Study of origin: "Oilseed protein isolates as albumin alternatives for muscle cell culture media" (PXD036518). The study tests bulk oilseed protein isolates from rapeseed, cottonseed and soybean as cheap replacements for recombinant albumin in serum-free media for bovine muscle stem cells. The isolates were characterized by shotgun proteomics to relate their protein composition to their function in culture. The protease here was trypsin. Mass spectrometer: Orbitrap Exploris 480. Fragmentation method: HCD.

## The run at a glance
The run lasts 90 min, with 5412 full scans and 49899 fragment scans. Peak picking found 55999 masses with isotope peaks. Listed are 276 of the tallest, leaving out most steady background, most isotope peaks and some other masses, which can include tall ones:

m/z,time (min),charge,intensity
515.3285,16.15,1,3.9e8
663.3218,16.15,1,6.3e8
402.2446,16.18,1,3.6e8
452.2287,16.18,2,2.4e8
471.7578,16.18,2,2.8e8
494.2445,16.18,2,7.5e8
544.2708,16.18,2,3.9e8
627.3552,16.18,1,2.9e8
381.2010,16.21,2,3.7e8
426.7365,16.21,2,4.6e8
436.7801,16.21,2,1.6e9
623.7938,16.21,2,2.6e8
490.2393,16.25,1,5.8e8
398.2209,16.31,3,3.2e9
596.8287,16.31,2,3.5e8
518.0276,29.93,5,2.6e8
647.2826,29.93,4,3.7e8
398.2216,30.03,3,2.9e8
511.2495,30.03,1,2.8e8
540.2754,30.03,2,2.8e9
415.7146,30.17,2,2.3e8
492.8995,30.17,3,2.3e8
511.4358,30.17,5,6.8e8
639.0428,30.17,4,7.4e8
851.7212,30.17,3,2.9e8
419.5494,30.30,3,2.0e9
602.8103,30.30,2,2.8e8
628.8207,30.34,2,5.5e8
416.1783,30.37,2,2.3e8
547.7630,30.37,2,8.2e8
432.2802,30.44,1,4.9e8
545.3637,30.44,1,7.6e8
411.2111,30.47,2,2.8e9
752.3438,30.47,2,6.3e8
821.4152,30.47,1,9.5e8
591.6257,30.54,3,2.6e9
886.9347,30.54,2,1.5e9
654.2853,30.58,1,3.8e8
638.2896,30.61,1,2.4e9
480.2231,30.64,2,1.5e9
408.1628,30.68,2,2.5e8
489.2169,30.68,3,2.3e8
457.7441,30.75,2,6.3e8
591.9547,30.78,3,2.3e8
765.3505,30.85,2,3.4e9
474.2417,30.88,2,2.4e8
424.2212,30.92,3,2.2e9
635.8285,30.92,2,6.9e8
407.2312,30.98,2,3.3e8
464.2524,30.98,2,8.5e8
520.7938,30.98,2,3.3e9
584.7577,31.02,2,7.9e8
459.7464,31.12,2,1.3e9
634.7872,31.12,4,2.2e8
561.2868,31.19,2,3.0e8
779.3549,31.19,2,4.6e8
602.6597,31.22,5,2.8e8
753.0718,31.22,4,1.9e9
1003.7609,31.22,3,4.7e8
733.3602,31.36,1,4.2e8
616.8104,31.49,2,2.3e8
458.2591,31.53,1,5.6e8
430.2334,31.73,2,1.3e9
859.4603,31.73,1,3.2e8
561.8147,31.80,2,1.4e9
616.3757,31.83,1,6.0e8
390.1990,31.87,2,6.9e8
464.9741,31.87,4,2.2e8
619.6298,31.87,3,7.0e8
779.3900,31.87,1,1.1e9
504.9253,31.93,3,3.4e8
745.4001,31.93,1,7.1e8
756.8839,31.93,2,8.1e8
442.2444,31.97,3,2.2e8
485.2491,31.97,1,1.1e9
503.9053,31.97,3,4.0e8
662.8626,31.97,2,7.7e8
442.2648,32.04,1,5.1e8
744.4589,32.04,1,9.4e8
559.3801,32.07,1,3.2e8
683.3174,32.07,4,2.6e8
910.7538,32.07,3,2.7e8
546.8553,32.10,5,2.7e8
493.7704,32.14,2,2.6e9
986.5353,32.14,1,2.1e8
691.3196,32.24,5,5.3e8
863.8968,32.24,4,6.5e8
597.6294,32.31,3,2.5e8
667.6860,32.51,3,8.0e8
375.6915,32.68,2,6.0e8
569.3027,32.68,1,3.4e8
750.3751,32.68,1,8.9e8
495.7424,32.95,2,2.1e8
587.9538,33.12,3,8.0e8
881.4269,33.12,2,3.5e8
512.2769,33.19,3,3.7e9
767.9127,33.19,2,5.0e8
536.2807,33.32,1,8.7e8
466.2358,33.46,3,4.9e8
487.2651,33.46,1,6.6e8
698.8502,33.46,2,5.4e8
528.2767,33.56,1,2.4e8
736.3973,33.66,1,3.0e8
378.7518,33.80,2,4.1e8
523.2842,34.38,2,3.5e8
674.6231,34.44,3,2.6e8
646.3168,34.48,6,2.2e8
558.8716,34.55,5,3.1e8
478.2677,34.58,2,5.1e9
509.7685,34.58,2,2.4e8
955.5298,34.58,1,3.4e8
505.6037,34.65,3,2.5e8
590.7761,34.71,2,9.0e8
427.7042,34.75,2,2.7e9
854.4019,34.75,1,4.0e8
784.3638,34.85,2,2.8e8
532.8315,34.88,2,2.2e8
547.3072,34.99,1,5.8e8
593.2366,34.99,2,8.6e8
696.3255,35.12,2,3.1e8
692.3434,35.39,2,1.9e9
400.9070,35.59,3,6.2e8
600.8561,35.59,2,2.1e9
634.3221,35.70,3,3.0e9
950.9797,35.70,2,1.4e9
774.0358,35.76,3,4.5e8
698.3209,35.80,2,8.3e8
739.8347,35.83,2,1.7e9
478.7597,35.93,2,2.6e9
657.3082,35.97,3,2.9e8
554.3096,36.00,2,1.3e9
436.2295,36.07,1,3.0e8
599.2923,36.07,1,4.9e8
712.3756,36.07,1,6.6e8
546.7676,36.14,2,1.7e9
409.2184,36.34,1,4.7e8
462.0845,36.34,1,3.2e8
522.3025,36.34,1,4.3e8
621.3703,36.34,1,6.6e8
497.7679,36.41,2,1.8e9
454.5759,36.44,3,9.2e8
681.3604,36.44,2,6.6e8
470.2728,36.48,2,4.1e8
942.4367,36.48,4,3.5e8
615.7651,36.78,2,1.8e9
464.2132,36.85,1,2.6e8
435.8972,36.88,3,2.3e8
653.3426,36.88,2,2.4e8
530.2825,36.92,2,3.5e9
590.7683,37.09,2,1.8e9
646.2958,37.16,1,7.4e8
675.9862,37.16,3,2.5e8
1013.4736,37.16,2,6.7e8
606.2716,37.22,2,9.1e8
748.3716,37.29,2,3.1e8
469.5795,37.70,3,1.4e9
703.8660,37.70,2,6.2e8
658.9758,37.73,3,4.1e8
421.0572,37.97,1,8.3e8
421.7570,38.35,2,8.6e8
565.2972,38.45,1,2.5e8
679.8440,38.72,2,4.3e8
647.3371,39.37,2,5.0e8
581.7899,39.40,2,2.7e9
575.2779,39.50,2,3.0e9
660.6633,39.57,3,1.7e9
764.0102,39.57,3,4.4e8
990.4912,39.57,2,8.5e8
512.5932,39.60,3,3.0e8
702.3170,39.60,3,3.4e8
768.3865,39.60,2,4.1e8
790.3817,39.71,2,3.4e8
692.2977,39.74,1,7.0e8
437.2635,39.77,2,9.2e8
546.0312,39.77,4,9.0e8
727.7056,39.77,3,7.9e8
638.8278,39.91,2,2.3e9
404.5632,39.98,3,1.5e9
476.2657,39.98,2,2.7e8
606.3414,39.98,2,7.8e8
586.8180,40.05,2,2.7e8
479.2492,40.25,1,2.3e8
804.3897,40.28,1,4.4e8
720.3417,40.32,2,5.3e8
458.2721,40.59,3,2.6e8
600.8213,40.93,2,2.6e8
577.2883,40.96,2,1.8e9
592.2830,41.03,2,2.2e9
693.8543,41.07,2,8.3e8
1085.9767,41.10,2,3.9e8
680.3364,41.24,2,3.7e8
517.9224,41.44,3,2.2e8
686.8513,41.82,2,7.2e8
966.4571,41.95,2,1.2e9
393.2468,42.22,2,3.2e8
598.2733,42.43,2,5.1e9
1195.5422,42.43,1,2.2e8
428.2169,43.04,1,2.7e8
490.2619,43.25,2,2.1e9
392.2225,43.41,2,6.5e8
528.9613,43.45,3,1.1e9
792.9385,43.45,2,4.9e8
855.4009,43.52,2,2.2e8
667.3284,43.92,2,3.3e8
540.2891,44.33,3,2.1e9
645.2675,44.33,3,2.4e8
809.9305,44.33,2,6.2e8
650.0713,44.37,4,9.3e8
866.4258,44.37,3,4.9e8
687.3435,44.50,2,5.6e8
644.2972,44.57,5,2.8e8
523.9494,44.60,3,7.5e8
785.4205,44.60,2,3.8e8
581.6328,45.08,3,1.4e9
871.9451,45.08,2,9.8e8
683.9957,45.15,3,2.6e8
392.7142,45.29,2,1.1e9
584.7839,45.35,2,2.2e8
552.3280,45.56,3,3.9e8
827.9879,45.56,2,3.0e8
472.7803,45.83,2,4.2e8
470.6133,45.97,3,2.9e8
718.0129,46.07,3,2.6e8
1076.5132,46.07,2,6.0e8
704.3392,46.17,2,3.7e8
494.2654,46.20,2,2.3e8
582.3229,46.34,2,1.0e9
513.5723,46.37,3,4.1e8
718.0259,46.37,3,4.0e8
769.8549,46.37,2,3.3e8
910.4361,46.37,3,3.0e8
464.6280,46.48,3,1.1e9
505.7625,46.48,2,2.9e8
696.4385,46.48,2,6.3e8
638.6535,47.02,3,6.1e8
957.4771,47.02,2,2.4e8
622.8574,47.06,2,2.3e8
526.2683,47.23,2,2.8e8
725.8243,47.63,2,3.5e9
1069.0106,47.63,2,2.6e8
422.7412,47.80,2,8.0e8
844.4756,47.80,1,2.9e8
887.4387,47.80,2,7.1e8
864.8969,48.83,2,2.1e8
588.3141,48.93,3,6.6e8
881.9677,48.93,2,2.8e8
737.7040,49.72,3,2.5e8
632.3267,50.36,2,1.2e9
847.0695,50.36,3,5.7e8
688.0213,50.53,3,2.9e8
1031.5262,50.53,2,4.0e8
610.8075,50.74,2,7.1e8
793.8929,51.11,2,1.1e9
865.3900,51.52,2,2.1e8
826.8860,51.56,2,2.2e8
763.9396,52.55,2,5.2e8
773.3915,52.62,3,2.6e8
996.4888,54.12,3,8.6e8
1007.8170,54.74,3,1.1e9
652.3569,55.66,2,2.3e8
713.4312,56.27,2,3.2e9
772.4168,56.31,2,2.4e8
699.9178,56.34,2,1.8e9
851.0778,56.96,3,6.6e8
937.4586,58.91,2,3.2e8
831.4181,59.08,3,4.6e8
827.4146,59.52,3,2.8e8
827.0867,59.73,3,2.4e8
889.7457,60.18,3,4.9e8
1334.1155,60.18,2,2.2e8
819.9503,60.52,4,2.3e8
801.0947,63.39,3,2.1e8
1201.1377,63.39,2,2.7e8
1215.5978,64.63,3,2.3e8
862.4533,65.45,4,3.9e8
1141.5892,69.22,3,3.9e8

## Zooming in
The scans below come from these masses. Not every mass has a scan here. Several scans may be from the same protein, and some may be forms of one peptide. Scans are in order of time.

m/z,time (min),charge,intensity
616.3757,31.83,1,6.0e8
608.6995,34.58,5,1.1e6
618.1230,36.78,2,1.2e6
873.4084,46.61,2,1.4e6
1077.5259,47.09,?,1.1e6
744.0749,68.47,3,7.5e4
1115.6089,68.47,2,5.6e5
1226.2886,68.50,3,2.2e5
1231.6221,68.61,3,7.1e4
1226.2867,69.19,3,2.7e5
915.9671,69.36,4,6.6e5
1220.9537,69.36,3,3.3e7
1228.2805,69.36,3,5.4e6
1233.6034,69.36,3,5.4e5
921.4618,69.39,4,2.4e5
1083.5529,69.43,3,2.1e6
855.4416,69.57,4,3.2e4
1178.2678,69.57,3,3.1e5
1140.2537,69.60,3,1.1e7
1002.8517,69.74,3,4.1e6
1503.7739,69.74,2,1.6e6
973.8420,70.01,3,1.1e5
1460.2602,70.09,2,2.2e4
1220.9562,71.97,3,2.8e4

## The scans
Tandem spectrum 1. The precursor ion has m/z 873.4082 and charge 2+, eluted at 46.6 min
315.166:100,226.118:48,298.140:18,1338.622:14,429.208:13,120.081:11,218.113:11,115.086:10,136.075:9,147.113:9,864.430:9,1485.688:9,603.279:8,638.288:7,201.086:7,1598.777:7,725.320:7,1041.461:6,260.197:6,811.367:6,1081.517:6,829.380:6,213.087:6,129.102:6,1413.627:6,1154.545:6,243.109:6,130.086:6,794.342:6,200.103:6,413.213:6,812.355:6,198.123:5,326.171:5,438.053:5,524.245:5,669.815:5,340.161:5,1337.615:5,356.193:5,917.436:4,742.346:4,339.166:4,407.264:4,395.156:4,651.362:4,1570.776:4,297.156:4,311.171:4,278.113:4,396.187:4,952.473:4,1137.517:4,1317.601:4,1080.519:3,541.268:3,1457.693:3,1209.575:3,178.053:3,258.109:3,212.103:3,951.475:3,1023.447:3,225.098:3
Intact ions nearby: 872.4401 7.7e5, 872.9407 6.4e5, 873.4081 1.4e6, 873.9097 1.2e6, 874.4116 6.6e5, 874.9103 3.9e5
Likeliest peptide: QNIGQNSSPDIYNPQA - firm
Annotation:
315.166: y3
226.118: PQ internal
298.140: y3-NH3
429.208: y4
218.113: y2
136.075: imm Y
1485.688: y14-H2O
603.279: PDIYN internal
638.288: b6-NH3
201.086: y2-NH3
725.320: b7-NH3
1041.461: b10
811.367: b8-H2O
829.380: b8
213.087: PD internal
1413.627: b13-H2O
1154.545: b11
243.109: b2
200.103: y2-H2O
413.213: b4
812.355: b8-NH3
198.123: PQ-CO internal
326.171: PDI internal
524.245: b5-NH3
340.161: NPQ internal
356.193: b3
917.436: y8
742.346: b7
339.166: b3-NH3
297.156: y3-H2O
278.113: YN internal
396.187: b4-NH3
1137.517: b11-NH3
1317.601: b12
541.268: b5
212.103: NP internal
1023.447: b10-H2O
225.098: b2-H2O

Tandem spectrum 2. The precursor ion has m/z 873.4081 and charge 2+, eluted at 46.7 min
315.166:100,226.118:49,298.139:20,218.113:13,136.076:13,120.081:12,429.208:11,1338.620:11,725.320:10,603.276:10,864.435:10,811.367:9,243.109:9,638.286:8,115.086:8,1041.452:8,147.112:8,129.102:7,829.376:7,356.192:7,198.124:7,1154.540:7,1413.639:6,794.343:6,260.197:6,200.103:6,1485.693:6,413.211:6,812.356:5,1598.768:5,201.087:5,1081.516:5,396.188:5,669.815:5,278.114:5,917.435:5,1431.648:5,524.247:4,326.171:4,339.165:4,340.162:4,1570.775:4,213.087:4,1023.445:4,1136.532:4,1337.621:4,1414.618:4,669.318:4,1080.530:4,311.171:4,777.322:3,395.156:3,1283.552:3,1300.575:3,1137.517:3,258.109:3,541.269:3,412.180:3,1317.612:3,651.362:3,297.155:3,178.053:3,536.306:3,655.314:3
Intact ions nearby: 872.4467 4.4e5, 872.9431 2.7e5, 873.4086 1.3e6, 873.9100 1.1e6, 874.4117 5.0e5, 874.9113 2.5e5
Same precursor as scan 1 and at about the same time. The peaks in common include that scan's b8, b10, b11, b12, y2, y3, y4 and y8.
Likeliest peptide: QNIGQNSSPDIYNPQA - firm
Annotation:
315.166: y3
226.118: PQ internal
298.139: y3-NH3
218.113: y2
136.076: imm Y
429.208: y4
725.320: b7-NH3
603.276: PDIYN internal
811.367: b8-H2O
243.109: b2
638.286: b6-NH3
1041.452: b10
829.376: b8
356.192: b3
198.124: PQ-CO internal
1154.540: b11
1413.639: b13-H2O
200.103: y2-H2O
1485.693: y14-H2O
413.211: b4
812.356: b8-NH3
201.087: y2-NH3
396.188: b4-NH3
278.114: YN internal
917.435: y8
1431.648: b13
524.247: b5-NH3
326.171: PDI internal
339.165: b3-NH3
340.162: NPQ internal
213.087: PD internal
1023.445: b10-H2O
1136.532: b11-H2O
1414.618: b13-NH3
1300.575: b12-NH3
1137.517: b11-NH3
541.269: b5
412.180: y4-NH3
1317.612: b12
297.155: y3-H2O
655.314: b6

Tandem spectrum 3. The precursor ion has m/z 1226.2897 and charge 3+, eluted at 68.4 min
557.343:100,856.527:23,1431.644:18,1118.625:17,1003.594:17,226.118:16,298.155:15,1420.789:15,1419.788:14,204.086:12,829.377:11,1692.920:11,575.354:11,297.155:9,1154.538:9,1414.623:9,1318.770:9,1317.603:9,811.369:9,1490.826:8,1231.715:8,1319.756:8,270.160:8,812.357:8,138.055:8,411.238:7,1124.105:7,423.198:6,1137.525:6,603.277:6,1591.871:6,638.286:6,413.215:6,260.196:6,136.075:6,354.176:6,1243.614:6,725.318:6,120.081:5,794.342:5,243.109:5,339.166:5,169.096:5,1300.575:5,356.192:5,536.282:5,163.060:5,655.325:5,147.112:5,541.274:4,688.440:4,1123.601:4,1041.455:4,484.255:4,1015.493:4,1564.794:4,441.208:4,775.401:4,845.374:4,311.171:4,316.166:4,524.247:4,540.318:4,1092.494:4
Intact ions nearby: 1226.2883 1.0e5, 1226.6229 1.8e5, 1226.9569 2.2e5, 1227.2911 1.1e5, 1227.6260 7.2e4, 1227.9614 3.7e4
Compared with scan 1, the neutral mass is about 1931.05 Da heavier. Recurring here: that scan's b2, b3, b4, b5, b8, b10, b11 and b12.
Likeliest peptide: QNIGQNSSPDIYNPQAGSITTATSLDFPALW[Oxidation]LLK - fair
Annotation:
557.343: y4-H2O
856.527: y7
1431.644: b13
1118.625: y9
1003.594: y8
226.118: PQ internal
1420.789: y12 13C
1419.788: y12
829.377: b8
1692.920: y15
575.354: y4
297.155: PQA internal
1154.538: b11
1414.623: b13-NH3
1317.603: b12
811.369: b8-H2O
1490.826: y13
1231.715: y10
812.357: b8-NH3
1124.105: y21(2+) 13C
1137.525: b11-NH3
603.277: PDIYN internal
1591.871: y14
638.286: b6-NH3
413.215: b4
260.196: y2
136.075: imm Y
354.176: PQAG internal
725.318: b7-NH3
120.081: imm F
243.109: b2
339.166: b3-NH3
169.096: PA internal
1300.575: b12-NH3
356.192: b3
147.112: y1
541.274: b5
688.440: y5
1123.601: y21(2+)
1041.455: b10
484.255: PALW[Oxidation] internal
441.208: PQAGS internal
316.166: LW[Oxidation] internal
524.247: b5-NH3

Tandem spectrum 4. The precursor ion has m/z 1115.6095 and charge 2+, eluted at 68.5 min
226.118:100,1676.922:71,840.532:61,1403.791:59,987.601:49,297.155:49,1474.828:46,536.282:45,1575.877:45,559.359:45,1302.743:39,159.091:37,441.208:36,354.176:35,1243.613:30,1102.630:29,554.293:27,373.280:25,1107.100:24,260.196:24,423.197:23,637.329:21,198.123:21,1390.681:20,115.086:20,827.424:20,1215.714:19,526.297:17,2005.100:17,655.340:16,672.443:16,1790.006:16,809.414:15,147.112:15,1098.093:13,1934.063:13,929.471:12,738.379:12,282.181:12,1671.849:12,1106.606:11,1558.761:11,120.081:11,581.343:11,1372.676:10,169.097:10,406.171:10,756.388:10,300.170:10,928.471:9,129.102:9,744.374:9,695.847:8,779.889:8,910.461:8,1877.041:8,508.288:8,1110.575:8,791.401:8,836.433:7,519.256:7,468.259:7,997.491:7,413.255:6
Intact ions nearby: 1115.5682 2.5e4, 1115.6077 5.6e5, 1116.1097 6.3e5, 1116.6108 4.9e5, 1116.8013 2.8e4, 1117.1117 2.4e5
Likeliest peptide: PQAGSITTATSLDFPALWLLK - firm
Annotation:
226.118: b2
1676.922: y15
840.532: y7
1403.791: y12
987.601: y8
297.155: b3
1474.828: y13
536.282: b6-H2O
1575.877: y14
559.359: y4
1302.743: y11
159.091: imm W
441.208: b5
354.176: b4
1243.613: b13
1102.630: y9
554.293: b6
373.280: y3
1107.100: precursor-NH3(2+)
260.196: y2
423.197: b5-H2O
637.329: b7-H2O
198.123: a2
1390.681: b14
827.424: b9
1215.714: y10
526.297: a6
2005.100: y19
655.340: b7
672.443: y5
1790.006: y16
809.414: b9-H2O
147.112: y1
1934.063: y18
738.379: b8-H2O
282.181: PAL internal
1671.849: b17
1106.606: precursor-H2O(2+)
1558.761: b16
120.081: imm F
581.343: PALWL internal
1372.676: b14-H2O
169.097: PA internal
756.388: b8
300.170: LW internal
928.471: b10
129.102: y1-H2O
910.461: b10-H2O
1877.041: y17
1110.575: b12-H2O
468.259: PALW internal
997.491: b11-H2O
413.255: LWL internal

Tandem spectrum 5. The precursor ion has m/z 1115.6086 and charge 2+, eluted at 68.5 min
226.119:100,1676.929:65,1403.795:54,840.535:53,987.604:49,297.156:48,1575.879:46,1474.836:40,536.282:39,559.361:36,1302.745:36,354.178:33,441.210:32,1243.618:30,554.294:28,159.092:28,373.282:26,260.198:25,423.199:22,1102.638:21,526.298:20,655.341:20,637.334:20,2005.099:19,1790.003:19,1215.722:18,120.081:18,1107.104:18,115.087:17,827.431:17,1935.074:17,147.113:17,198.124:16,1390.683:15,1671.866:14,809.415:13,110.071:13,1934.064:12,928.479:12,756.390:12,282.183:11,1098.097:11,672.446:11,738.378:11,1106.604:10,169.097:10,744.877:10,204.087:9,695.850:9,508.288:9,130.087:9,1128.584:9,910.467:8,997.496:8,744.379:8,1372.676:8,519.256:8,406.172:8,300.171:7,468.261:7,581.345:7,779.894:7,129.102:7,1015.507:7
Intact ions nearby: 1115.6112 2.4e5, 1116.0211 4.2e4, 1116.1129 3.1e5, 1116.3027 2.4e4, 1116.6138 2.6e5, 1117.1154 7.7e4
Same precursor as scan 4 and at about the same time. The peaks in common include scan 4's y11, y12, y13, y14, y15, y16, y18 and y19.
Likeliest peptide: PQAGSITTATSLDFPALWLLK - firm
Annotation:
226.119: b2
1676.929: y15
1403.795: y12
840.535: y7
987.604: y8
297.156: b3
1575.879: y14
1474.836: y13
536.282: b6-H2O
559.361: y4
1302.745: y11
354.178: b4
441.210: b5
1243.618: b13
554.294: b6
159.092: imm W
373.282: y3
260.198: y2
423.199: b5-H2O
1102.638: y9
526.298: a6
655.341: b7
637.334: b7-H2O
2005.099: y19
1790.003: y16
1215.722: y10
120.081: imm F
1107.104: precursor-NH3(2+)
827.431: b9
1935.074: y18 13C
147.113: y1
198.124: a2
1390.683: b14
1671.866: b17
809.415: b9-H2O
1934.064: y18
928.479: b10
756.390: b8
282.183: PAL internal
672.446: y5
738.378: b8-H2O
1106.604: precursor-H2O(2+)
169.097: PA internal
130.087: y1-NH3
1128.584: b12
910.467: b10-H2O
997.496: b11-H2O
1372.676: b14-H2O
300.171: LW internal
468.261: PALW internal
581.345: PALWL internal
129.102: y1-H2O
1015.507: b11

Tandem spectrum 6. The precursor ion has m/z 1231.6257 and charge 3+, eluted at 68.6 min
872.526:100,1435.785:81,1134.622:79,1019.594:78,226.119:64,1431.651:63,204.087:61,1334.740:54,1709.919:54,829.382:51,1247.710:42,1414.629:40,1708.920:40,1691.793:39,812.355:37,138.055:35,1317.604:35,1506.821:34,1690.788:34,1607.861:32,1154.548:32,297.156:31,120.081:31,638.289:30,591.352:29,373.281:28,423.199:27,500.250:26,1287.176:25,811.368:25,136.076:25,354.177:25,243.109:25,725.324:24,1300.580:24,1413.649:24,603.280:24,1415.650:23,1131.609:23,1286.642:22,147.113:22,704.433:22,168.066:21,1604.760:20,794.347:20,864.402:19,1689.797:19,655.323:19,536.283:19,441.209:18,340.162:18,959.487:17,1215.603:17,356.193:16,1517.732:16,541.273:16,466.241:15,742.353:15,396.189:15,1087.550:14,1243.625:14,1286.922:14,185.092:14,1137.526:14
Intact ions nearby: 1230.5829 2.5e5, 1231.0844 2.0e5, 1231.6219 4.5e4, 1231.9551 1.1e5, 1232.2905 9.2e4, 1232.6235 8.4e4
Against scan 1, this peptide measures about 1947.05 Da heavier. Recurring here: that scan's b2, b3, b5, b7, b8, b11 and b12.
Likeliest peptide: QNIGQNSSPDIYNPQAGSITTATSLDFPALW[Dioxidation]LLK - good
Annotation:
872.526: y7
1435.785: y12
1134.622: y9
1019.594: y8
226.119: PQ internal
1431.651: b13
1334.740: y11
1709.919: y15 13C
829.382: b8
1247.710: y10
1414.629: b13-NH3
1708.920: y15
812.355: b8-NH3
1317.604: b12
1506.821: y13
1607.861: y14
1154.548: b11
297.156: PQA internal
120.081: imm F
638.289: b6-NH3
591.352: y4
373.281: y3
500.250: PALW[Dioxidation] internal
811.368: b8-H2O
136.076: imm Y
354.177: PQAG internal
243.109: b2
725.324: b7-NH3
1300.580: b12-NH3
1413.649: b13-H2O
603.280: PDIYN internal
1131.609: y21(2+)
147.113: y1
704.433: y5
655.323: b6
441.209: PQAGS internal
340.162: NPQ internal
356.193: b3
541.273: b5
742.353: b7
396.189: b4-NH3
185.092: SP internal
1137.526: b11-NH3

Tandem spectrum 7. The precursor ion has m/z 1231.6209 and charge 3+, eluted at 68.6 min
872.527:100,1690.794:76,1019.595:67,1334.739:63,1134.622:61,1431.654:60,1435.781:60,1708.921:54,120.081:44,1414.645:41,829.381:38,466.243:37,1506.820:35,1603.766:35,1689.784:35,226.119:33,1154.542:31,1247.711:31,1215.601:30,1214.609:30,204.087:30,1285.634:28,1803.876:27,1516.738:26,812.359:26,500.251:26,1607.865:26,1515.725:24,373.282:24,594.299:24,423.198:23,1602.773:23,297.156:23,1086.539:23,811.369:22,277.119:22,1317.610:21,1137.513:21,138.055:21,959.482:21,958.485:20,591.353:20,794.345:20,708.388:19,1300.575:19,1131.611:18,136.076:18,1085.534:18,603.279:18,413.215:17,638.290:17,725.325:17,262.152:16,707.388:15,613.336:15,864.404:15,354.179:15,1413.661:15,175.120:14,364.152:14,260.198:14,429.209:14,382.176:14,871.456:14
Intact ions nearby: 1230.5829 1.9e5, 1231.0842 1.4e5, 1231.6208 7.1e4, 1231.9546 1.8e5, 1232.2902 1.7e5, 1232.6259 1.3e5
Same precursor as scan 6 and at about the same time. Shared peaks include scan 6's y9, y10, y11, y12, y13, y14, y15 and y21(2+).
Likeliest peptide: QNIGQNSSPDIYNPQAGSITTATSLDFPALW[Dioxidation]LLK - good
Annotation:
872.527: y7
1019.595: y8
1334.739: y11
1134.622: y9
1431.654: b13
1435.781: y12
1708.921: y15
120.081: imm F
829.381: b8
1506.820: y13
226.119: PQ internal
1154.542: b11
1247.711: y10
812.359: b8-NH3
500.251: PALW[Dioxidation] internal
1607.865: y14
373.282: y3
297.156: PQA internal
811.369: b8-H2O
1317.610: b12
1137.513: b11-NH3
591.353: y4
1300.575: b12-NH3
1131.611: y21(2+)
136.076: imm Y
603.279: PDIYN internal
413.215: b4
638.290: b6-NH3
725.325: b7-NH3
613.336: PALW[Dioxidation]L internal
354.179: PQAG internal
260.198: y2

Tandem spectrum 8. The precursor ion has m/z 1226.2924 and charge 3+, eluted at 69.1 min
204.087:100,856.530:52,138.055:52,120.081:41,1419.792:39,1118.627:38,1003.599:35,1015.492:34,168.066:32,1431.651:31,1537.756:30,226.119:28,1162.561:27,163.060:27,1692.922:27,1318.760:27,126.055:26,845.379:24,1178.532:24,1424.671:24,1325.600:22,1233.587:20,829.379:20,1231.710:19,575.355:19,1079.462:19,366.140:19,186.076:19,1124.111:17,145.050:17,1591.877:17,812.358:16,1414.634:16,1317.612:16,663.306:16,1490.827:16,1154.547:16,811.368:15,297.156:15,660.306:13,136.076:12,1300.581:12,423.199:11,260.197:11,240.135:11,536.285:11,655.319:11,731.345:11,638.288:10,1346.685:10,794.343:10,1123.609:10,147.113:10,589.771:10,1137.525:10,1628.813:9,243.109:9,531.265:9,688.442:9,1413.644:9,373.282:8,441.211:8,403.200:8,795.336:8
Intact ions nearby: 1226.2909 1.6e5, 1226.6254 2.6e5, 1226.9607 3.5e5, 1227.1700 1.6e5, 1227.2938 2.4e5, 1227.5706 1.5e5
Compared with scan 7, this peptide measures about 15.99 Da lighter. The peaks in common include scan 7's b8, b11, b12, b13, y2 and y3. Shifted by that mass: scan 7's y4 to 575.355, y7 to 856.530, y8 to 1003.599, y9 to 1118.627, y10 to 1231.710.
Likeliest peptide: QNIGQNSSPDIYNPQAGSITTATSLDFPALW[Oxidation]LLK - good
Annotation:
856.530: y7
120.081: imm F
1419.792: y12
1118.627: y9
1003.599: y8
1431.651: b13
226.119: PQ internal
1692.922: y15
829.379: b8
1231.710: y10
575.355: y4
1124.111: y21(2+) 13C
1591.877: y14
812.358: b8-NH3
1414.634: b13-NH3
1317.612: b12
1490.827: y13
1154.547: b11
811.368: b8-H2O
297.156: PQA internal
136.076: imm Y
1300.581: b12-NH3
260.197: y2
655.319: b6
638.288: b6-NH3
1123.609: y21(2+)
147.113: y1
1137.525: b11-NH3
243.109: b2
688.442: y5
1413.644: b13-H2O
373.282: y3
441.211: PQAGS internal

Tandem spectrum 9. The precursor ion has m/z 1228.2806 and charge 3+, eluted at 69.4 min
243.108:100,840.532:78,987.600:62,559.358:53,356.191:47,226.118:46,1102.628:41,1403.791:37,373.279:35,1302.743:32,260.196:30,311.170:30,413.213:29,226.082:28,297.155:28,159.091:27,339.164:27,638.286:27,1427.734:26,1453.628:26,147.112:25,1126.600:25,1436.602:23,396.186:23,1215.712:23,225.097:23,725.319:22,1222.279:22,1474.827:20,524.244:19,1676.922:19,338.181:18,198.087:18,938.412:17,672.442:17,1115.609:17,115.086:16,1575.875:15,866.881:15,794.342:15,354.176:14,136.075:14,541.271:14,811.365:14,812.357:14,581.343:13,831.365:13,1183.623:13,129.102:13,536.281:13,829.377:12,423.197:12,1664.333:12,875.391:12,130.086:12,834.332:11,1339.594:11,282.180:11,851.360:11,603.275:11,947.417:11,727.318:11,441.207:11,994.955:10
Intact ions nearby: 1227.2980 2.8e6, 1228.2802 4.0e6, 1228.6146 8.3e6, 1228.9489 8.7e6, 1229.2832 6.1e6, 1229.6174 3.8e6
Against scan 8, the neutral mass is about 5.96 Da heavier. The peaks in common include that scan's b2, b8, y1, y2 and y3.
Likeliest peptide: QNIGQNSSPDIYNPQAGSITTATSLDFPALWLLK, carrying a sodium ion in place of a proton (+21.982 Da) at an undetermined site - good
Annotation:
243.108: b2
840.532: y7
987.600: y8
559.358: y4
356.191: b3
226.118: PQ internal
1102.628: y9
1403.791: y12
373.279: y3
1302.743: y11
260.196: y2
413.213: b4
226.082: b2-NH3
297.155: PQA internal
159.091: imm W
339.164: b3-NH3
638.286: b6-NH3
1427.734: y26(2+)
1453.628: b13
147.112: y1
1436.602: b13-NH3
396.186: b4-NH3
1215.712: y10
225.097: b2-H2O
725.319: b7-NH3
1222.279: precursor-H2O(3+)
1474.827: y13
524.244: b5-NH3
1676.922: y15
338.181: b3-H2O
672.442: y5
1115.609: y21(2+)
1575.875: y14
354.176: PQAG internal
136.075: imm Y
541.271: b5
811.365: b8-H2O
812.357: b8-NH3
581.343: PALWL internal
129.102: y1-H2O
829.377: b8
1664.333: y31(2+)
130.086: y1-NH3
1339.594: b12
282.180: PAL internal
441.207: PQAGS internal

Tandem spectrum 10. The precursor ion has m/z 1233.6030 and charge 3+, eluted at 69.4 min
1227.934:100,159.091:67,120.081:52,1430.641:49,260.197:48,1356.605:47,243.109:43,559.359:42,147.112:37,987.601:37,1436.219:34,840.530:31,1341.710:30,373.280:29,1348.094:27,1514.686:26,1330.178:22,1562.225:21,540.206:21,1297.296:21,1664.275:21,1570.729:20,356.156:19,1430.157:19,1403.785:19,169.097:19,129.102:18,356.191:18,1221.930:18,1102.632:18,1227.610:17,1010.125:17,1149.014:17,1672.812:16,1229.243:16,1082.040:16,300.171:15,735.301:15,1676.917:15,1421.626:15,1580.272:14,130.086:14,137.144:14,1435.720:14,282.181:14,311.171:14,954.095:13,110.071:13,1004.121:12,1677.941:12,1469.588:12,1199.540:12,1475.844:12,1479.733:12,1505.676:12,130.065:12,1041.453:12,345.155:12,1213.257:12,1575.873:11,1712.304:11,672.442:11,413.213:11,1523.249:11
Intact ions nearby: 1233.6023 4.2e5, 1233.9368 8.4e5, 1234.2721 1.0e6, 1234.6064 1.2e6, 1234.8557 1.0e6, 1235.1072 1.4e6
Likeliest peptide: QNIGQNSSPDIYNPQAGSITTATSLDFPALWLLK with a calcium ion in place of two protons (+37.947 Da); the site is not settled - tentative
Annotation:
1227.934: precursor-NH3(3+)
159.091: imm W
120.081: imm F
260.197: y2
243.109: b2
559.359: y4
147.112: y1
987.601: y8
1436.219: y26(2+) 13C
840.530: y7
373.280: y3
1403.785: y12
169.097: PA internal
129.102: y1-H2O
356.191: b3
1102.632: y9
1227.610: precursor-H2O(3+)
300.171: LW internal
1676.917: y15
130.086: y1-NH3
1435.720: y26(2+)
282.181: PAL internal
1469.588: b13
1575.873: y14
672.442: y5
413.213: b4

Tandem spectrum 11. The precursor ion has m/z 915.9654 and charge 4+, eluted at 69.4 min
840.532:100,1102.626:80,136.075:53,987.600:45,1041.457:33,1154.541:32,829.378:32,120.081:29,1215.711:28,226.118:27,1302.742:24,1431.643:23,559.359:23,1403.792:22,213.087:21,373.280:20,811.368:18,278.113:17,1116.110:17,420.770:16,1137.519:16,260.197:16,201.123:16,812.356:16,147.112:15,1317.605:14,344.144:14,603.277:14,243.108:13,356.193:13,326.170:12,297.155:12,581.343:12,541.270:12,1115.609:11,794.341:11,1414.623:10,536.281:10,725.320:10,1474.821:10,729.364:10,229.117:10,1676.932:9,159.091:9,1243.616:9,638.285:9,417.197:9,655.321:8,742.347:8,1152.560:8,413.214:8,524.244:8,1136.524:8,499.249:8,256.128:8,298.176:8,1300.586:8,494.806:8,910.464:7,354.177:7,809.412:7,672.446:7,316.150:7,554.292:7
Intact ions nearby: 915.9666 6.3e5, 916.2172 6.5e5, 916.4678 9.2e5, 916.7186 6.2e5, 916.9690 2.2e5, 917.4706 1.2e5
Against scan 8, this peptide measures about 16.02 Da lighter. Shared peaks include that scan's b6, b8, b11, b12, b13, y1, y2 and y3. Shifted by that mass: that scan's y9 to 1102.626, y10 to 1215.711, y12 to 1403.792, y13 to 1474.821, y15 to 1676.932.
Likeliest peptide: QNIGQNSSPDIYNPQAGSITTATSLDFPALWLLK - firm
Annotation:
840.532: y7
1102.626: y9
136.075: imm Y
987.600: y8
1041.457: b10
1154.541: b11
829.378: b8
120.081: imm F
1215.711: y10
226.118: PQ internal
1302.742: y11
1431.643: b13
559.359: y4
1403.792: y12
213.087: PD internal
373.280: y3
811.368: b8-H2O
278.113: YN internal
1116.110: y21(2+) 13C
420.770: y7(2+)
1137.519: b11-NH3
260.197: y2
201.123: SI internal
812.356: b8-NH3
147.112: y1
1317.605: b12
603.277: PDIYN internal
243.108: b2
356.193: b3
326.170: PDI internal
297.155: PQA internal
581.343: PALWL internal
541.270: b5
1115.609: y21(2+)
1414.623: b13-NH3
725.320: b7-NH3
1474.821: y13
229.117: DI internal
1676.932: y15
159.091: imm W
638.285: b6-NH3
417.197: TSLD internal
655.321: b6
742.347: b7
413.214: b4
524.244: b5-NH3
1136.524: b11-H2O
1300.586: b12-NH3
354.177: PQAG internal
672.446: y5
316.150: SLD internal
554.292: PQAGSI internal

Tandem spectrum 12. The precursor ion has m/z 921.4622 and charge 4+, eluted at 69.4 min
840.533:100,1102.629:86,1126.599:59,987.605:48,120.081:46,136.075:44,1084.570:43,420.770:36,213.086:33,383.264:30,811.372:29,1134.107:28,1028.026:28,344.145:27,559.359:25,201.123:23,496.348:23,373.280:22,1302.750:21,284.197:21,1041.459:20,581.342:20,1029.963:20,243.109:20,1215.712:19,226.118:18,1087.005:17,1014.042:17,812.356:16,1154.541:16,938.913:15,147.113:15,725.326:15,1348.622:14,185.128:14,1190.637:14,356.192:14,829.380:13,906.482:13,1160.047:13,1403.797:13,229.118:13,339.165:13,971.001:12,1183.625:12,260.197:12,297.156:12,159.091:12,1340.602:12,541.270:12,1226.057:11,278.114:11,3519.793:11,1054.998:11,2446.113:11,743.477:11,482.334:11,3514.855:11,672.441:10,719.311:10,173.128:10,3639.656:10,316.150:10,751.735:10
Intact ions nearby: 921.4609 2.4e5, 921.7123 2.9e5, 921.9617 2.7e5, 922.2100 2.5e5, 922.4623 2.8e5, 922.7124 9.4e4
Likeliest peptide: no peptide assigned

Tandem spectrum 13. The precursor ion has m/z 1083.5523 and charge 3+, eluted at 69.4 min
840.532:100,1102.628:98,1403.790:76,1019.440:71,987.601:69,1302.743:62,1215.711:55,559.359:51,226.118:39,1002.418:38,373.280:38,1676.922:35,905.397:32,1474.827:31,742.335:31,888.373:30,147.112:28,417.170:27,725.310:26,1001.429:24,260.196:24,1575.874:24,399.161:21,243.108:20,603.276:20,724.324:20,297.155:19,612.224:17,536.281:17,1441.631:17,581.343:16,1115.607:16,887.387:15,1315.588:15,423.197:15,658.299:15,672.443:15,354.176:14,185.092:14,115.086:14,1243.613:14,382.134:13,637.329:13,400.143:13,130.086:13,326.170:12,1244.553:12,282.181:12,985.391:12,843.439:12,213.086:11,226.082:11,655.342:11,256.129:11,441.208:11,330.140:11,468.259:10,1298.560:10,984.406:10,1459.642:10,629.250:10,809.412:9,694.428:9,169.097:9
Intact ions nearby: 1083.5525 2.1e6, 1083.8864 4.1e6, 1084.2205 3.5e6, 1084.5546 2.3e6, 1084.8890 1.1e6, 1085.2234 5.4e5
Relative to scan 11, this peptide measures about 412.20 Da lighter. The peaks in common include that scan's y8, y9, y10, y11, y12, y13, y15 and y21(2+). Shifted by that mass: scan 11's b8 to 417.170 (b4 here), b10 to 629.250 (b6 here), b11 to 742.335 (b7 here), b12 to 905.397 (b8 here), b13 to 1019.440 (b9 here).
Likeliest peptide: QNSSPDIYNPQAGSITTATSLDFPALWLLK - firm
Annotation:
840.532: y7
1102.628: y9
1403.790: y12
1019.440: b9
987.601: y8
1302.743: y11
1215.711: y10
559.359: y4
226.118: PQ internal
1002.418: b9-NH3
373.280: y3
1676.922: y15
905.397: b8
1474.827: y13
742.335: b7
888.373: b8-NH3
147.112: y1
417.170: b4
725.310: b7-NH3
1001.429: b9-H2O
260.196: y2
1575.874: y14
399.161: b4-H2O
243.108: b2
603.276: PDIYN internal
724.324: b7-H2O
297.155: PQA internal
612.224: b6-NH3
1441.631: b14-H2O
581.343: PALWL internal
1115.607: y21(2+)
887.387: b8-H2O
1315.588: b12
672.443: y5
354.176: PQAG internal
185.092: SP internal
400.143: b4-NH3
130.086: y1-NH3
326.170: PDI internal
1244.553: b11
282.181: PAL internal
213.086: PD internal
226.082: b2-NH3
441.208: PQAGS internal
330.140: b3
468.259: PALW internal
1298.560: b12-NH3
1459.642: b14
629.250: b6
694.428: PALWLL internal
169.097: PA internal

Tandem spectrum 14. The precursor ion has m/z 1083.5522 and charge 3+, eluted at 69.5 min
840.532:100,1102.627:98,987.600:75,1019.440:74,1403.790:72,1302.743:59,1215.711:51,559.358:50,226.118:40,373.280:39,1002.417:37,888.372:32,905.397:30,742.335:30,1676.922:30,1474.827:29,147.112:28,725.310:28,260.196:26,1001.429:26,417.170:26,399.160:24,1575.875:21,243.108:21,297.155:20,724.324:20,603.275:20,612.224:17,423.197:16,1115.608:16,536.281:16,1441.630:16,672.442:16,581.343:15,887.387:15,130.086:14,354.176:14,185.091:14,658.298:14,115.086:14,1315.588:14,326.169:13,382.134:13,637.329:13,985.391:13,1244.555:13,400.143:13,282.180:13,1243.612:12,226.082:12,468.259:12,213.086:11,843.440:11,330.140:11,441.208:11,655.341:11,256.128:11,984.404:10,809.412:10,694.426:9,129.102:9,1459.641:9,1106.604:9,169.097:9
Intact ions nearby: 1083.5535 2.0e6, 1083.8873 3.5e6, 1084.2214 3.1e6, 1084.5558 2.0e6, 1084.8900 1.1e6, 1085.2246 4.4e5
Same precursor as scan 13 and at about the same time. Recurring here: that scan's y9, y10, y11, y12, y13, y14, y15 and y21(2+).
Likeliest peptide: QNSSPDIYNPQAGSITTATSLDFPALWLLK - firm
Annotation:
840.532: y7
1102.627: y9
987.600: y8
1019.440: b9
1403.790: y12
1302.743: y11
1215.711: y10
559.358: y4
226.118: PQ internal
373.280: y3
1002.417: b9-NH3
888.372: b8-NH3
905.397: b8
742.335: b7
1676.922: y15
1474.827: y13
147.112: y1
725.310: b7-NH3
260.196: y2
1001.429: b9-H2O
417.170: b4
399.160: b4-H2O
1575.875: y14
243.108: b2
297.155: PQA internal
724.324: b7-H2O
603.275: PDIYN internal
612.224: b6-NH3
1115.608: y21(2+)
1441.630: b14-H2O
672.442: y5
581.343: PALWL internal
887.387: b8-H2O
130.086: y1-NH3
354.176: PQAG internal
185.091: SP internal
1315.588: b12
326.169: PDI internal
1244.555: b11
400.143: b4-NH3
282.180: PAL internal
226.082: b2-NH3
468.259: PALW internal
213.086: PD internal
330.140: b3
441.208: PQAGS internal
694.426: PALWLL internal
129.102: y1-H2O
1459.641: b14
1106.604: y21-H2O(2+)
169.097: PA internal

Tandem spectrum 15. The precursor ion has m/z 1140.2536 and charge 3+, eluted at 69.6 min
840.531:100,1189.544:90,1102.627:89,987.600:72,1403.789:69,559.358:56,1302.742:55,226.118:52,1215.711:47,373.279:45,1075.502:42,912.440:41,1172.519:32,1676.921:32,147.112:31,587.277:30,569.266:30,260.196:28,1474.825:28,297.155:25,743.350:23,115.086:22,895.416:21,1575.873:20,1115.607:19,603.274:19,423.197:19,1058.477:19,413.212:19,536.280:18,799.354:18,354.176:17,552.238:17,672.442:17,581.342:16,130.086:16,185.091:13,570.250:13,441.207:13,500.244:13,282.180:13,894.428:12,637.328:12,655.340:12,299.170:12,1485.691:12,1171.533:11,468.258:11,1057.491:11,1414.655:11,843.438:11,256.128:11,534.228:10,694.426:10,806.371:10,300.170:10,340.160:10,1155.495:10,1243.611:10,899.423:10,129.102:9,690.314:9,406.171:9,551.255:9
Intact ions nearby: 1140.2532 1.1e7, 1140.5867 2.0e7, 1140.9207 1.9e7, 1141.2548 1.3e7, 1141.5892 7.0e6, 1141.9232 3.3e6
Compared with scan 13, the neutral mass is about 170.10 Da heavier. The peaks in common include scan 13's y9, y10, y11, y12, y13, y14, y15 and y21(2+). Shifted by that mass: scan 13's b2 to 413.212 (b4 here), b3 to 500.244 (b5 here), b4 to 587.277 (b6 here), b6 to 799.354 (b8 here), b7 to 912.440 (b9 here).
Likeliest peptide: IGQNSSPDIYNPQAGSITTATSLDFPALWLLK - firm
Annotation:
840.531: y7
1189.544: b11
1102.627: y9
987.600: y8
1403.789: y12
559.358: y4
1302.742: y11
226.118: PQ internal
1215.711: y10
373.279: y3
1075.502: b10
912.440: b9
1172.519: b11-NH3
1676.921: y15
147.112: y1
587.277: b6
569.266: b6-H2O
260.196: y2
1474.825: y13
297.155: PQA internal
895.416: b9-NH3
1575.873: y14
1115.607: y21(2+)
603.274: PDIYN internal
1058.477: b10-NH3
413.212: b4
799.354: b8
354.176: PQAG internal
672.442: y5
581.342: PALWL internal
130.086: y1-NH3
185.091: SP internal
570.250: b6-NH3
441.207: PQAGS internal
500.244: b5
282.180: PAL internal
894.428: b9-H2O
299.170: b3
1485.691: b14
1171.533: b11-H2O
468.258: PALW internal
1057.491: b10-H2O
1414.655: b13
694.426: PALWLL internal
300.170: LW internal
340.160: NPQ internal
129.102: y1-H2O

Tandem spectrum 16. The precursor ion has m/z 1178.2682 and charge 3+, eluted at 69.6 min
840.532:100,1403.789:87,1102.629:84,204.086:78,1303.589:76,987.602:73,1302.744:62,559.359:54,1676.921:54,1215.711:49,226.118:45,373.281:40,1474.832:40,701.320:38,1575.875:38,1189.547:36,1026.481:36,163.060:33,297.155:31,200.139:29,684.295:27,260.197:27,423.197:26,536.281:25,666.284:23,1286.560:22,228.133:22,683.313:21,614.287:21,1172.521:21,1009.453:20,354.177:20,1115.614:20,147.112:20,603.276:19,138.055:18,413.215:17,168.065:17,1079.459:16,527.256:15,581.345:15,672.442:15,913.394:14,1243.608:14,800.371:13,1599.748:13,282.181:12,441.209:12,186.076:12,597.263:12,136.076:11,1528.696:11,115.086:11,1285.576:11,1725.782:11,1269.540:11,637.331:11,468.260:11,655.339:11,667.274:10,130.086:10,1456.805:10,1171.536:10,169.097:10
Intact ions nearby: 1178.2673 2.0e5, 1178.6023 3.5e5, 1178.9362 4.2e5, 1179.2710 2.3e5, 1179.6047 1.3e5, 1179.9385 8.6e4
Compared with scan 15, this peptide measures about 114.04 Da heavier. The peaks in common include that scan's y9, y10, y11, y12, y13, y14, y15 and y21(2+). Shifted by that mass: that scan's b3 to 413.215 (b4 here), b4 to 527.256 (b5 here), b5 to 614.287 (b6 here), b6 to 701.320 (b7 here), b8 to 913.394 (b9 here).
Likeliest peptide: NIGQNSSPDIYNPQAGSITTATSLDFPALWLLK - firm
Annotation:
840.532: y7
1403.789: y12
1102.629: y9
1303.589: b12
987.602: y8
1302.744: y11
559.359: y4
1676.921: y15
1215.711: y10
226.118: PQ internal
373.281: y3
1474.832: y13
701.320: b7
1575.875: y14
1189.547: b11
1026.481: b10
297.155: PQA internal
200.139: a2
684.295: b7-NH3
260.197: y2
1286.560: b12-NH3
228.133: b2
683.313: b7-H2O
614.287: b6
1172.521: b11-NH3
1009.453: b10-NH3
354.177: PQAG internal
1115.614: y21(2+)
147.112: y1
603.276: PDIYN internal
413.215: b4
527.256: b5
581.345: PALWL internal
672.442: y5
913.394: b9
1599.748: b15
282.181: PAL internal
441.209: PQAGS internal
597.263: b6-NH3
136.076: imm Y
1528.696: b14
1285.576: b12-H2O
1725.782: b17-H2O
468.260: PALW internal
130.086: y1-NH3
1456.805: y13-H2O
1171.536: b11-H2O
169.097: PA internal

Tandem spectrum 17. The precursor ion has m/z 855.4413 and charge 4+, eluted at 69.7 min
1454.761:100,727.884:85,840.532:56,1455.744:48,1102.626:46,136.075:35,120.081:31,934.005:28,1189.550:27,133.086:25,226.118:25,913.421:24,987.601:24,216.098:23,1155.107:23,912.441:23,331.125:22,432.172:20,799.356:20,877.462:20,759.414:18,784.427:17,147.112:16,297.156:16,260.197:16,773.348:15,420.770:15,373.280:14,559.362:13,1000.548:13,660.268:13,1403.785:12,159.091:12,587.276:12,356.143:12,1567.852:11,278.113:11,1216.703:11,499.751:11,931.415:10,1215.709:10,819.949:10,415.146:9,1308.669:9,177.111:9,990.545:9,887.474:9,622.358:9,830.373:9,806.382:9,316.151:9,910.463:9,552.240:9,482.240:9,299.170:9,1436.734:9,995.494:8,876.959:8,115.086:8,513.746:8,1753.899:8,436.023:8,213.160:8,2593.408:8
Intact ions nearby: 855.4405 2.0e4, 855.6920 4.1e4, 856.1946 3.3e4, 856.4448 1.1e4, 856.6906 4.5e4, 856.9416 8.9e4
Same neutral mass as scan 15, at another charge and at about the same time. Recurring here: scan 15's y2, y3, y4, y7, y8, y9, y10 and y12.
Likeliest peptide: IGQNSSPDIYNPQAGSITTATSLDFPALWLLK - good
Annotation:
840.532: y7
1102.626: y9
136.075: imm Y
120.081: imm F
1189.550: b11
987.601: y8
216.098: AGS internal
912.441: b9
799.356: b8
147.112: y1
297.156: PQA internal
260.197: y2
420.770: y7(2+)
373.280: y3
559.362: y4
1403.785: y12
159.091: imm W
587.276: b6
1216.703: y10 13C
1215.709: y10
316.151: SLD internal
299.170: b3

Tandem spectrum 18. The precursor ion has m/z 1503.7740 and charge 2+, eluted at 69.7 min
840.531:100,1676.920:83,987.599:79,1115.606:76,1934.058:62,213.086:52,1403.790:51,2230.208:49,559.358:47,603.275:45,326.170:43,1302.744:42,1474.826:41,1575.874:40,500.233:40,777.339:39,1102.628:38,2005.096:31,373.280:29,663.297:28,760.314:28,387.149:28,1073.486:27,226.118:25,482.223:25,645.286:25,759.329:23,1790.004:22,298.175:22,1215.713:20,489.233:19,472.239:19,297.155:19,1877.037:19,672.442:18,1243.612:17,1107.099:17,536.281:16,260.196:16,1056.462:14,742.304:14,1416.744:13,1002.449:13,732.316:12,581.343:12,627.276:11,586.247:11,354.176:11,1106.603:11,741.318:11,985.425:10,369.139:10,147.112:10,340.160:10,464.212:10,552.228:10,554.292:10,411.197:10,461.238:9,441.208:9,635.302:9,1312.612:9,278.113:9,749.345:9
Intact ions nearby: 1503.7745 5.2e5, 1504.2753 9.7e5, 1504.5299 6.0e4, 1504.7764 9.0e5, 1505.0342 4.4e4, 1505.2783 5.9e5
Against scan 14, this peptide measures about 242.10 Da lighter. Shared peaks include that scan's y9, y10, y11, y12, y13, y14, y15 and y21(2+). Shifted by that mass: that scan's b7 to 500.233 (b5 here), b8 to 663.297 (b6 here), b9 to 777.339 (b7 here), b11 to 1002.449 (b9 here), b12 to 1073.486 (b10 here).
Likeliest peptide: SSPDIYNPQAGSITTATSLDFPALWLLK - firm
Annotation:
840.531: y7
1676.920: y15
987.599: y8
1115.606: y21(2+)
1934.058: y18
213.086: PD internal
1403.790: y12
2230.208: y21
559.358: y4
603.275: PDIYN internal
326.170: PDI internal
1302.744: y11
1474.826: y13
1575.874: y14
500.233: b5
777.339: b7
1102.628: y9
2005.096: y19
373.280: y3
663.297: b6
760.314: b7-NH3
387.149: b4
1073.486: b10
226.118: PQ internal
482.223: b5-H2O
645.286: b6-H2O
759.329: b7-H2O
1790.004: y16
1215.713: y10
489.233: PDIY internal
472.239: a5
297.155: PQA internal
1877.037: y17
672.442: y5
1107.099: y21-NH3(2+)
260.196: y2
1056.462: b10-NH3
1416.744: y26(2+)
1002.449: b9
581.343: PALWL internal
354.176: PQAG internal
1106.603: y21-H2O(2+)
985.425: b9-NH3
369.139: b4-H2O
147.112: y1
340.160: NPQ internal
554.292: PQAGSI internal
411.197: NPQA internal
441.208: PQAGS internal
635.302: a6
1312.612: b13-H2O
278.113: YN internal
749.345: a7

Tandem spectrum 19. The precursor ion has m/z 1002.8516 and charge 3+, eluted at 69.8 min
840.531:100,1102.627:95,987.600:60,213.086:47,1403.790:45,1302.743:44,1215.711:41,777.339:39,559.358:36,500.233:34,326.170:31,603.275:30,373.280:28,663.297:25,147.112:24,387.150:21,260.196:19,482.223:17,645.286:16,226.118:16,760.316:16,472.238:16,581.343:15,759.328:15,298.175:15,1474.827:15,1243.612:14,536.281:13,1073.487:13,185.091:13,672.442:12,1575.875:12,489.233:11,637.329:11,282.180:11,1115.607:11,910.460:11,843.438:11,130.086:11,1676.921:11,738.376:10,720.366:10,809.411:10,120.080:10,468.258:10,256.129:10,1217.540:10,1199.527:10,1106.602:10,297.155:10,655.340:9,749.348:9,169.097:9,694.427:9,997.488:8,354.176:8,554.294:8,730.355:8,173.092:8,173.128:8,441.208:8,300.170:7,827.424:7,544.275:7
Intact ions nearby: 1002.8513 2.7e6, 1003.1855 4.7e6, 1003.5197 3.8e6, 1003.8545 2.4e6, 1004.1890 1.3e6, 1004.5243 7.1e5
The same neutral mass as scan 18, at another charge and at about the same time. Recurring here: that scan's y9, y10, y11, y12, y13, y14, y15 and y21(2+).
Likeliest peptide: SSPDIYNPQAGSITTATSLDFPALWLLK - firm
Annotation:
840.531: y7
1102.627: y9
987.600: y8
213.086: PD internal
1403.790: y12
1302.743: y11
1215.711: y10
777.339: b7
559.358: y4
500.233: b5
326.170: PDI internal
603.275: PDIYN internal
373.280: y3
663.297: b6
147.112: y1
387.150: b4
260.196: y2
482.223: b5-H2O
645.286: b6-H2O
226.118: PQ internal
760.316: b7-NH3
472.238: a5
581.343: PALWL internal
759.328: b7-H2O
1474.827: y13
1073.487: b10
185.091: SP internal
672.442: y5
1575.875: y14
489.233: PDIY internal
282.180: PAL internal
1115.607: y21(2+)
130.086: y1-NH3
1676.921: y15
120.080: imm F
468.258: PALW internal
1217.540: b12
1199.527: b12-H2O
1106.602: y21-H2O(2+)
297.155: PQA internal
749.348: a7
169.097: PA internal
694.427: PALWLL internal
354.176: PQAG internal
554.294: PQAGSI internal
173.092: TA internal
441.208: PQAGS internal
300.170: LW internal

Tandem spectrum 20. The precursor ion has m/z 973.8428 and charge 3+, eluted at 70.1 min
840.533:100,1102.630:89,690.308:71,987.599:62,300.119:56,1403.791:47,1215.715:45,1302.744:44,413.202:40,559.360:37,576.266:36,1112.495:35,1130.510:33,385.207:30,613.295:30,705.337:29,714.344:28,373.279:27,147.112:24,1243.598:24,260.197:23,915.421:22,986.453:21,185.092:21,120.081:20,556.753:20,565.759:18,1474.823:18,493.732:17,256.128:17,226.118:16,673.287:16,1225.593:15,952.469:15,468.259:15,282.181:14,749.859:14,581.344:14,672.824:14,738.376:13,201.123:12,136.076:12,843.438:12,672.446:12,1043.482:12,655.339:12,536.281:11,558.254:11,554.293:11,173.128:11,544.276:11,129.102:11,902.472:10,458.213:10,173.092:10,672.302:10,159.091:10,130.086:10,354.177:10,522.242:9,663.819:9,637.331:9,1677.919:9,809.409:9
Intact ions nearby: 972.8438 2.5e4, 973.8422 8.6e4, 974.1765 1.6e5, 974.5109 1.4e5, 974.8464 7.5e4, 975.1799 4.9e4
Compared with scan 19, this peptide measures about 87.03 Da lighter. The peaks in common include that scan's y5, y7, y8, y9, y10, y11, y12 and y13. Shifted by that mass: that scan's b4 to 300.119 (b3 here), b5 to 413.202 (b4 here), b6 to 576.266 (b5 here), b7 to 690.308 (b6 here), b10 to 986.453 (b9 here).
Likeliest peptide: SPDIYNPQAGSITTATSLDFPALWLLK - good
Annotation:
840.533: y7
1102.630: y9
690.308: b6
987.599: y8
300.119: b3
1403.791: y12
1215.715: y10
1302.744: y11
413.202: b4
559.360: y4
576.266: b5
1112.495: b11-H2O
1130.510: b11
385.207: a4
373.279: y3
147.112: y1
1243.598: b12
260.197: y2
915.421: b8
986.453: b9
185.092: b2
120.081: imm F
1474.823: y13
226.118: PQ internal
673.287: b6-NH3
1225.593: b12-H2O
468.259: PALW internal
282.181: PAL internal
581.344: PALWL internal
201.123: SI internal
136.076: imm Y
672.446: y5
1043.482: b10
558.254: b5-H2O
554.293: PQAGSI internal
173.128: SI-CO internal
129.102: y1-H2O
173.092: TA internal
672.302: b6-H2O
159.091: imm W
130.086: y1-NH3
354.177: PQAG internal

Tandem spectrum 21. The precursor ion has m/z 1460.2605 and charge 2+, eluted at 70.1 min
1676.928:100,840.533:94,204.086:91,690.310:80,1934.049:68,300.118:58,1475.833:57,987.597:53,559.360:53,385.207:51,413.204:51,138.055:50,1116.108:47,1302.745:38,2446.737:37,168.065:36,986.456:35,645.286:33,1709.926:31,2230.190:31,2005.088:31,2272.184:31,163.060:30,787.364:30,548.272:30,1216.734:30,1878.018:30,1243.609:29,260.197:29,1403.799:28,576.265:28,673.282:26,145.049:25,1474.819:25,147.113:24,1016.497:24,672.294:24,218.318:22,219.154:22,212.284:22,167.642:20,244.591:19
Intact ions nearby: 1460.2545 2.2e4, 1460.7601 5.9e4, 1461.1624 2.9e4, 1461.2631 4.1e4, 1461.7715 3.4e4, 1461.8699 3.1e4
Same neutral mass as scan 20, at another charge and at about the same time. Shared peaks include scan 20's y1, y2, y4, y7, y8, y11, y12 and y13.
Likeliest peptide: SPDIYNPQAGSITTATSLDFPALWLLK - firm
Annotation:
1676.928: y15
840.533: y7
690.310: b6
1934.049: y18
300.118: b3
987.597: y8
559.360: y4
385.207: a4
413.204: b4
1302.745: y11
986.456: b9
2230.190: y21
2005.088: y19
787.364: b7
548.272: a5
1243.609: b12
260.197: y2
1403.799: y12
576.265: b5
673.282: b6-NH3
1474.819: y13
147.113: y1
672.294: b6-H2O

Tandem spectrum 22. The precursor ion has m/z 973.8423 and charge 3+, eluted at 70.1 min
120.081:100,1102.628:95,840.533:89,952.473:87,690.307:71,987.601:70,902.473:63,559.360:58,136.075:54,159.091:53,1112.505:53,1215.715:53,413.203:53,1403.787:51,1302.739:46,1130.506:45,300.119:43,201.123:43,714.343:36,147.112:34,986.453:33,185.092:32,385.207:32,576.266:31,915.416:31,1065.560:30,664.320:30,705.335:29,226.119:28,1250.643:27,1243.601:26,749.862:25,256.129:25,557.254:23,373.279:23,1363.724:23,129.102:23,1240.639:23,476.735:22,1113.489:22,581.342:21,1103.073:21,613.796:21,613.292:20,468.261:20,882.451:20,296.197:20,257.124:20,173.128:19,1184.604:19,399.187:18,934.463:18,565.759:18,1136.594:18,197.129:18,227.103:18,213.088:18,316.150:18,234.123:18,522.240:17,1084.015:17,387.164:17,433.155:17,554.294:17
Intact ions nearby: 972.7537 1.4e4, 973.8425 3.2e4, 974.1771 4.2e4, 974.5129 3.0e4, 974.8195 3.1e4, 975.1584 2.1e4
Same neutral mass as scan 21, in a different charge state and at about the same time. The peaks in common include scan 21's b9, b12, y1, y4, y7, y8, y11 and y12.
Likeliest peptide: SPDIYNPQAGSITTATSLDFPALWLLK - firm
Annotation:
120.081: imm F
1102.628: y9
840.533: y7
690.307: b6
987.601: y8
559.360: y4
136.075: imm Y
159.091: imm W
1112.505: b11-H2O
1215.715: y10
413.203: b4
1403.787: y12
1302.739: y11
1130.506: b11
300.119: b3
201.123: SI internal
147.112: y1
986.453: b9
185.092: b2
385.207: a4
576.266: b5
915.416: b8
226.119: PQ internal
1243.601: b12
373.279: y3
129.102: y1-H2O
1113.489: b11-NH3
581.342: PALWL internal
468.261: PALW internal
257.124: QAG internal
173.128: SI-CO internal
213.088: PD internal
316.150: SLD internal
554.294: PQAGSI internal

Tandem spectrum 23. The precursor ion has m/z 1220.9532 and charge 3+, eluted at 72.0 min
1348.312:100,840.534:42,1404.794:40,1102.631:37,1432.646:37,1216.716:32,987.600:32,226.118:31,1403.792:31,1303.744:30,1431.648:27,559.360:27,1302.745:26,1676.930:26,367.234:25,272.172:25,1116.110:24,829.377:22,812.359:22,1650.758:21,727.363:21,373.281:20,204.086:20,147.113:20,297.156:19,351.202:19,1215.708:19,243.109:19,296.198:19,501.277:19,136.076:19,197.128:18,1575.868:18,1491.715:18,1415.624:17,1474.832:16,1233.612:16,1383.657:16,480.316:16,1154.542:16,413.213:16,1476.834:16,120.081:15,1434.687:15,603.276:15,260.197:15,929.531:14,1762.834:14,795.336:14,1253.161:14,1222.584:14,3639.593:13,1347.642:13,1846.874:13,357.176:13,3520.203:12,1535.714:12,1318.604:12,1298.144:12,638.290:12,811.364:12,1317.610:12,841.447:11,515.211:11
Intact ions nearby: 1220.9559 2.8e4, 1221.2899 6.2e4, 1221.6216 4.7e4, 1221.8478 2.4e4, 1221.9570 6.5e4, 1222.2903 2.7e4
Same neutral mass as scan 11, at another charge, but 3 min later. Recurring here: scan 11's y7, y8, y9, y10, y11, y12, y13 and y15.
Likeliest peptide: QNIGQNSSPDIYNPQAGSITTATSLDFPALWLLK - firm
Annotation:
840.534: y7
1404.794: y12 13C
1102.631: y9
1432.646: b13 13C
987.600: y8
1403.792: y12
1303.744: y11 13C
1431.648: b13
559.360: y4
1302.745: y11
1676.930: y15
829.377: b8
812.359: b8-NH3
373.281: y3
147.113: y1
297.156: PQA internal
1215.708: y10
243.109: b2
136.076: imm Y
1575.868: y14
1474.832: y13
1154.542: b11
413.213: b4
120.081: imm F
603.276: PDIYN internal
260.197: y2
1318.604: b12 13C
638.290: b6-NH3
811.364: b8-H2O
1317.610: b12

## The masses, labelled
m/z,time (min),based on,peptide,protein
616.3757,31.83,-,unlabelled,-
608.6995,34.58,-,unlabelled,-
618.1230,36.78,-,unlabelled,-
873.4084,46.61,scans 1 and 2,QNIGQNSSPDIYNPQA,GY2
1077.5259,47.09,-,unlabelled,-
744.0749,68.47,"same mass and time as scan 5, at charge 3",PQAGSITTATSLDFPALWLLK,GY2
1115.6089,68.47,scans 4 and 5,PQAGSITTATSLDFPALWLLK,GY2
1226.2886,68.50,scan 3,QNIGQNSSPDIYNPQAGSITTATSLDFPALW[Oxidation]LLK (uncertain),"GY2, if the peptide is right"
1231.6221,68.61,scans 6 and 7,QNIGQNSSPDIYNPQAGSITTATSLDFPALW[Dioxidation]LLK,GY2
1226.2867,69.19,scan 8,QNIGQNSSPDIYNPQAGSITTATSLDFPALW[Oxidation]LLK,GY2
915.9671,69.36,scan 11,QNIGQNSSPDIYNPQAGSITTATSLDFPALWLLK,GY2
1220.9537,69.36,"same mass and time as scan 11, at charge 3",QNIGQNSSPDIYNPQAGSITTATSLDFPALWLLK,GY2
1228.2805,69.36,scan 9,"QNIGQNSSPDIYNPQAGSITTATSLDFPALWLLK, carrying a sodium ion in place of a proton (+21.982 Da) at an undetermined site",GY2
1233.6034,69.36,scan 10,"QNIGQNSSPDIYNPQAGSITTATSLDFPALWLLK, carrying a calcium ion in place of two protons (+37.947 Da) at an undetermined site (only a guess)","GY2, if the peptide is right"
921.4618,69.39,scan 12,unlabelled,-
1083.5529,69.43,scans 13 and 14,QNSSPDIYNPQAGSITTATSLDFPALWLLK,GY2
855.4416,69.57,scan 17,IGQNSSPDIYNPQAGSITTATSLDFPALWLLK,GY2
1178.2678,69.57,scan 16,NIGQNSSPDIYNPQAGSITTATSLDFPALWLLK,GY2
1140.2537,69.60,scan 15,IGQNSSPDIYNPQAGSITTATSLDFPALWLLK,GY2
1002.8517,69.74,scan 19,SSPDIYNPQAGSITTATSLDFPALWLLK,GY2
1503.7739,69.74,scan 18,SSPDIYNPQAGSITTATSLDFPALWLLK,GY2
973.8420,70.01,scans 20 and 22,SPDIYNPQAGSITTATSLDFPALWLLK,GY2
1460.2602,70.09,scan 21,SPDIYNPQAGSITTATSLDFPALWLLK,GY2
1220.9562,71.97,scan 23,QNIGQNSSPDIYNPQAGSITTATSLDFPALWLLK,GY2

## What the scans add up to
- Scans 1, 2, 4, 5, 6, 7, 8, 9, 11, 13, 14, 15, 16, 17, 18, 19, 20, 21, 22 and 23: 8 peptides of Glycinin G2 (GY2, P04405). These scans cover residues 313-346 of its 485 residues. Scans 3 and 10 may belong here too.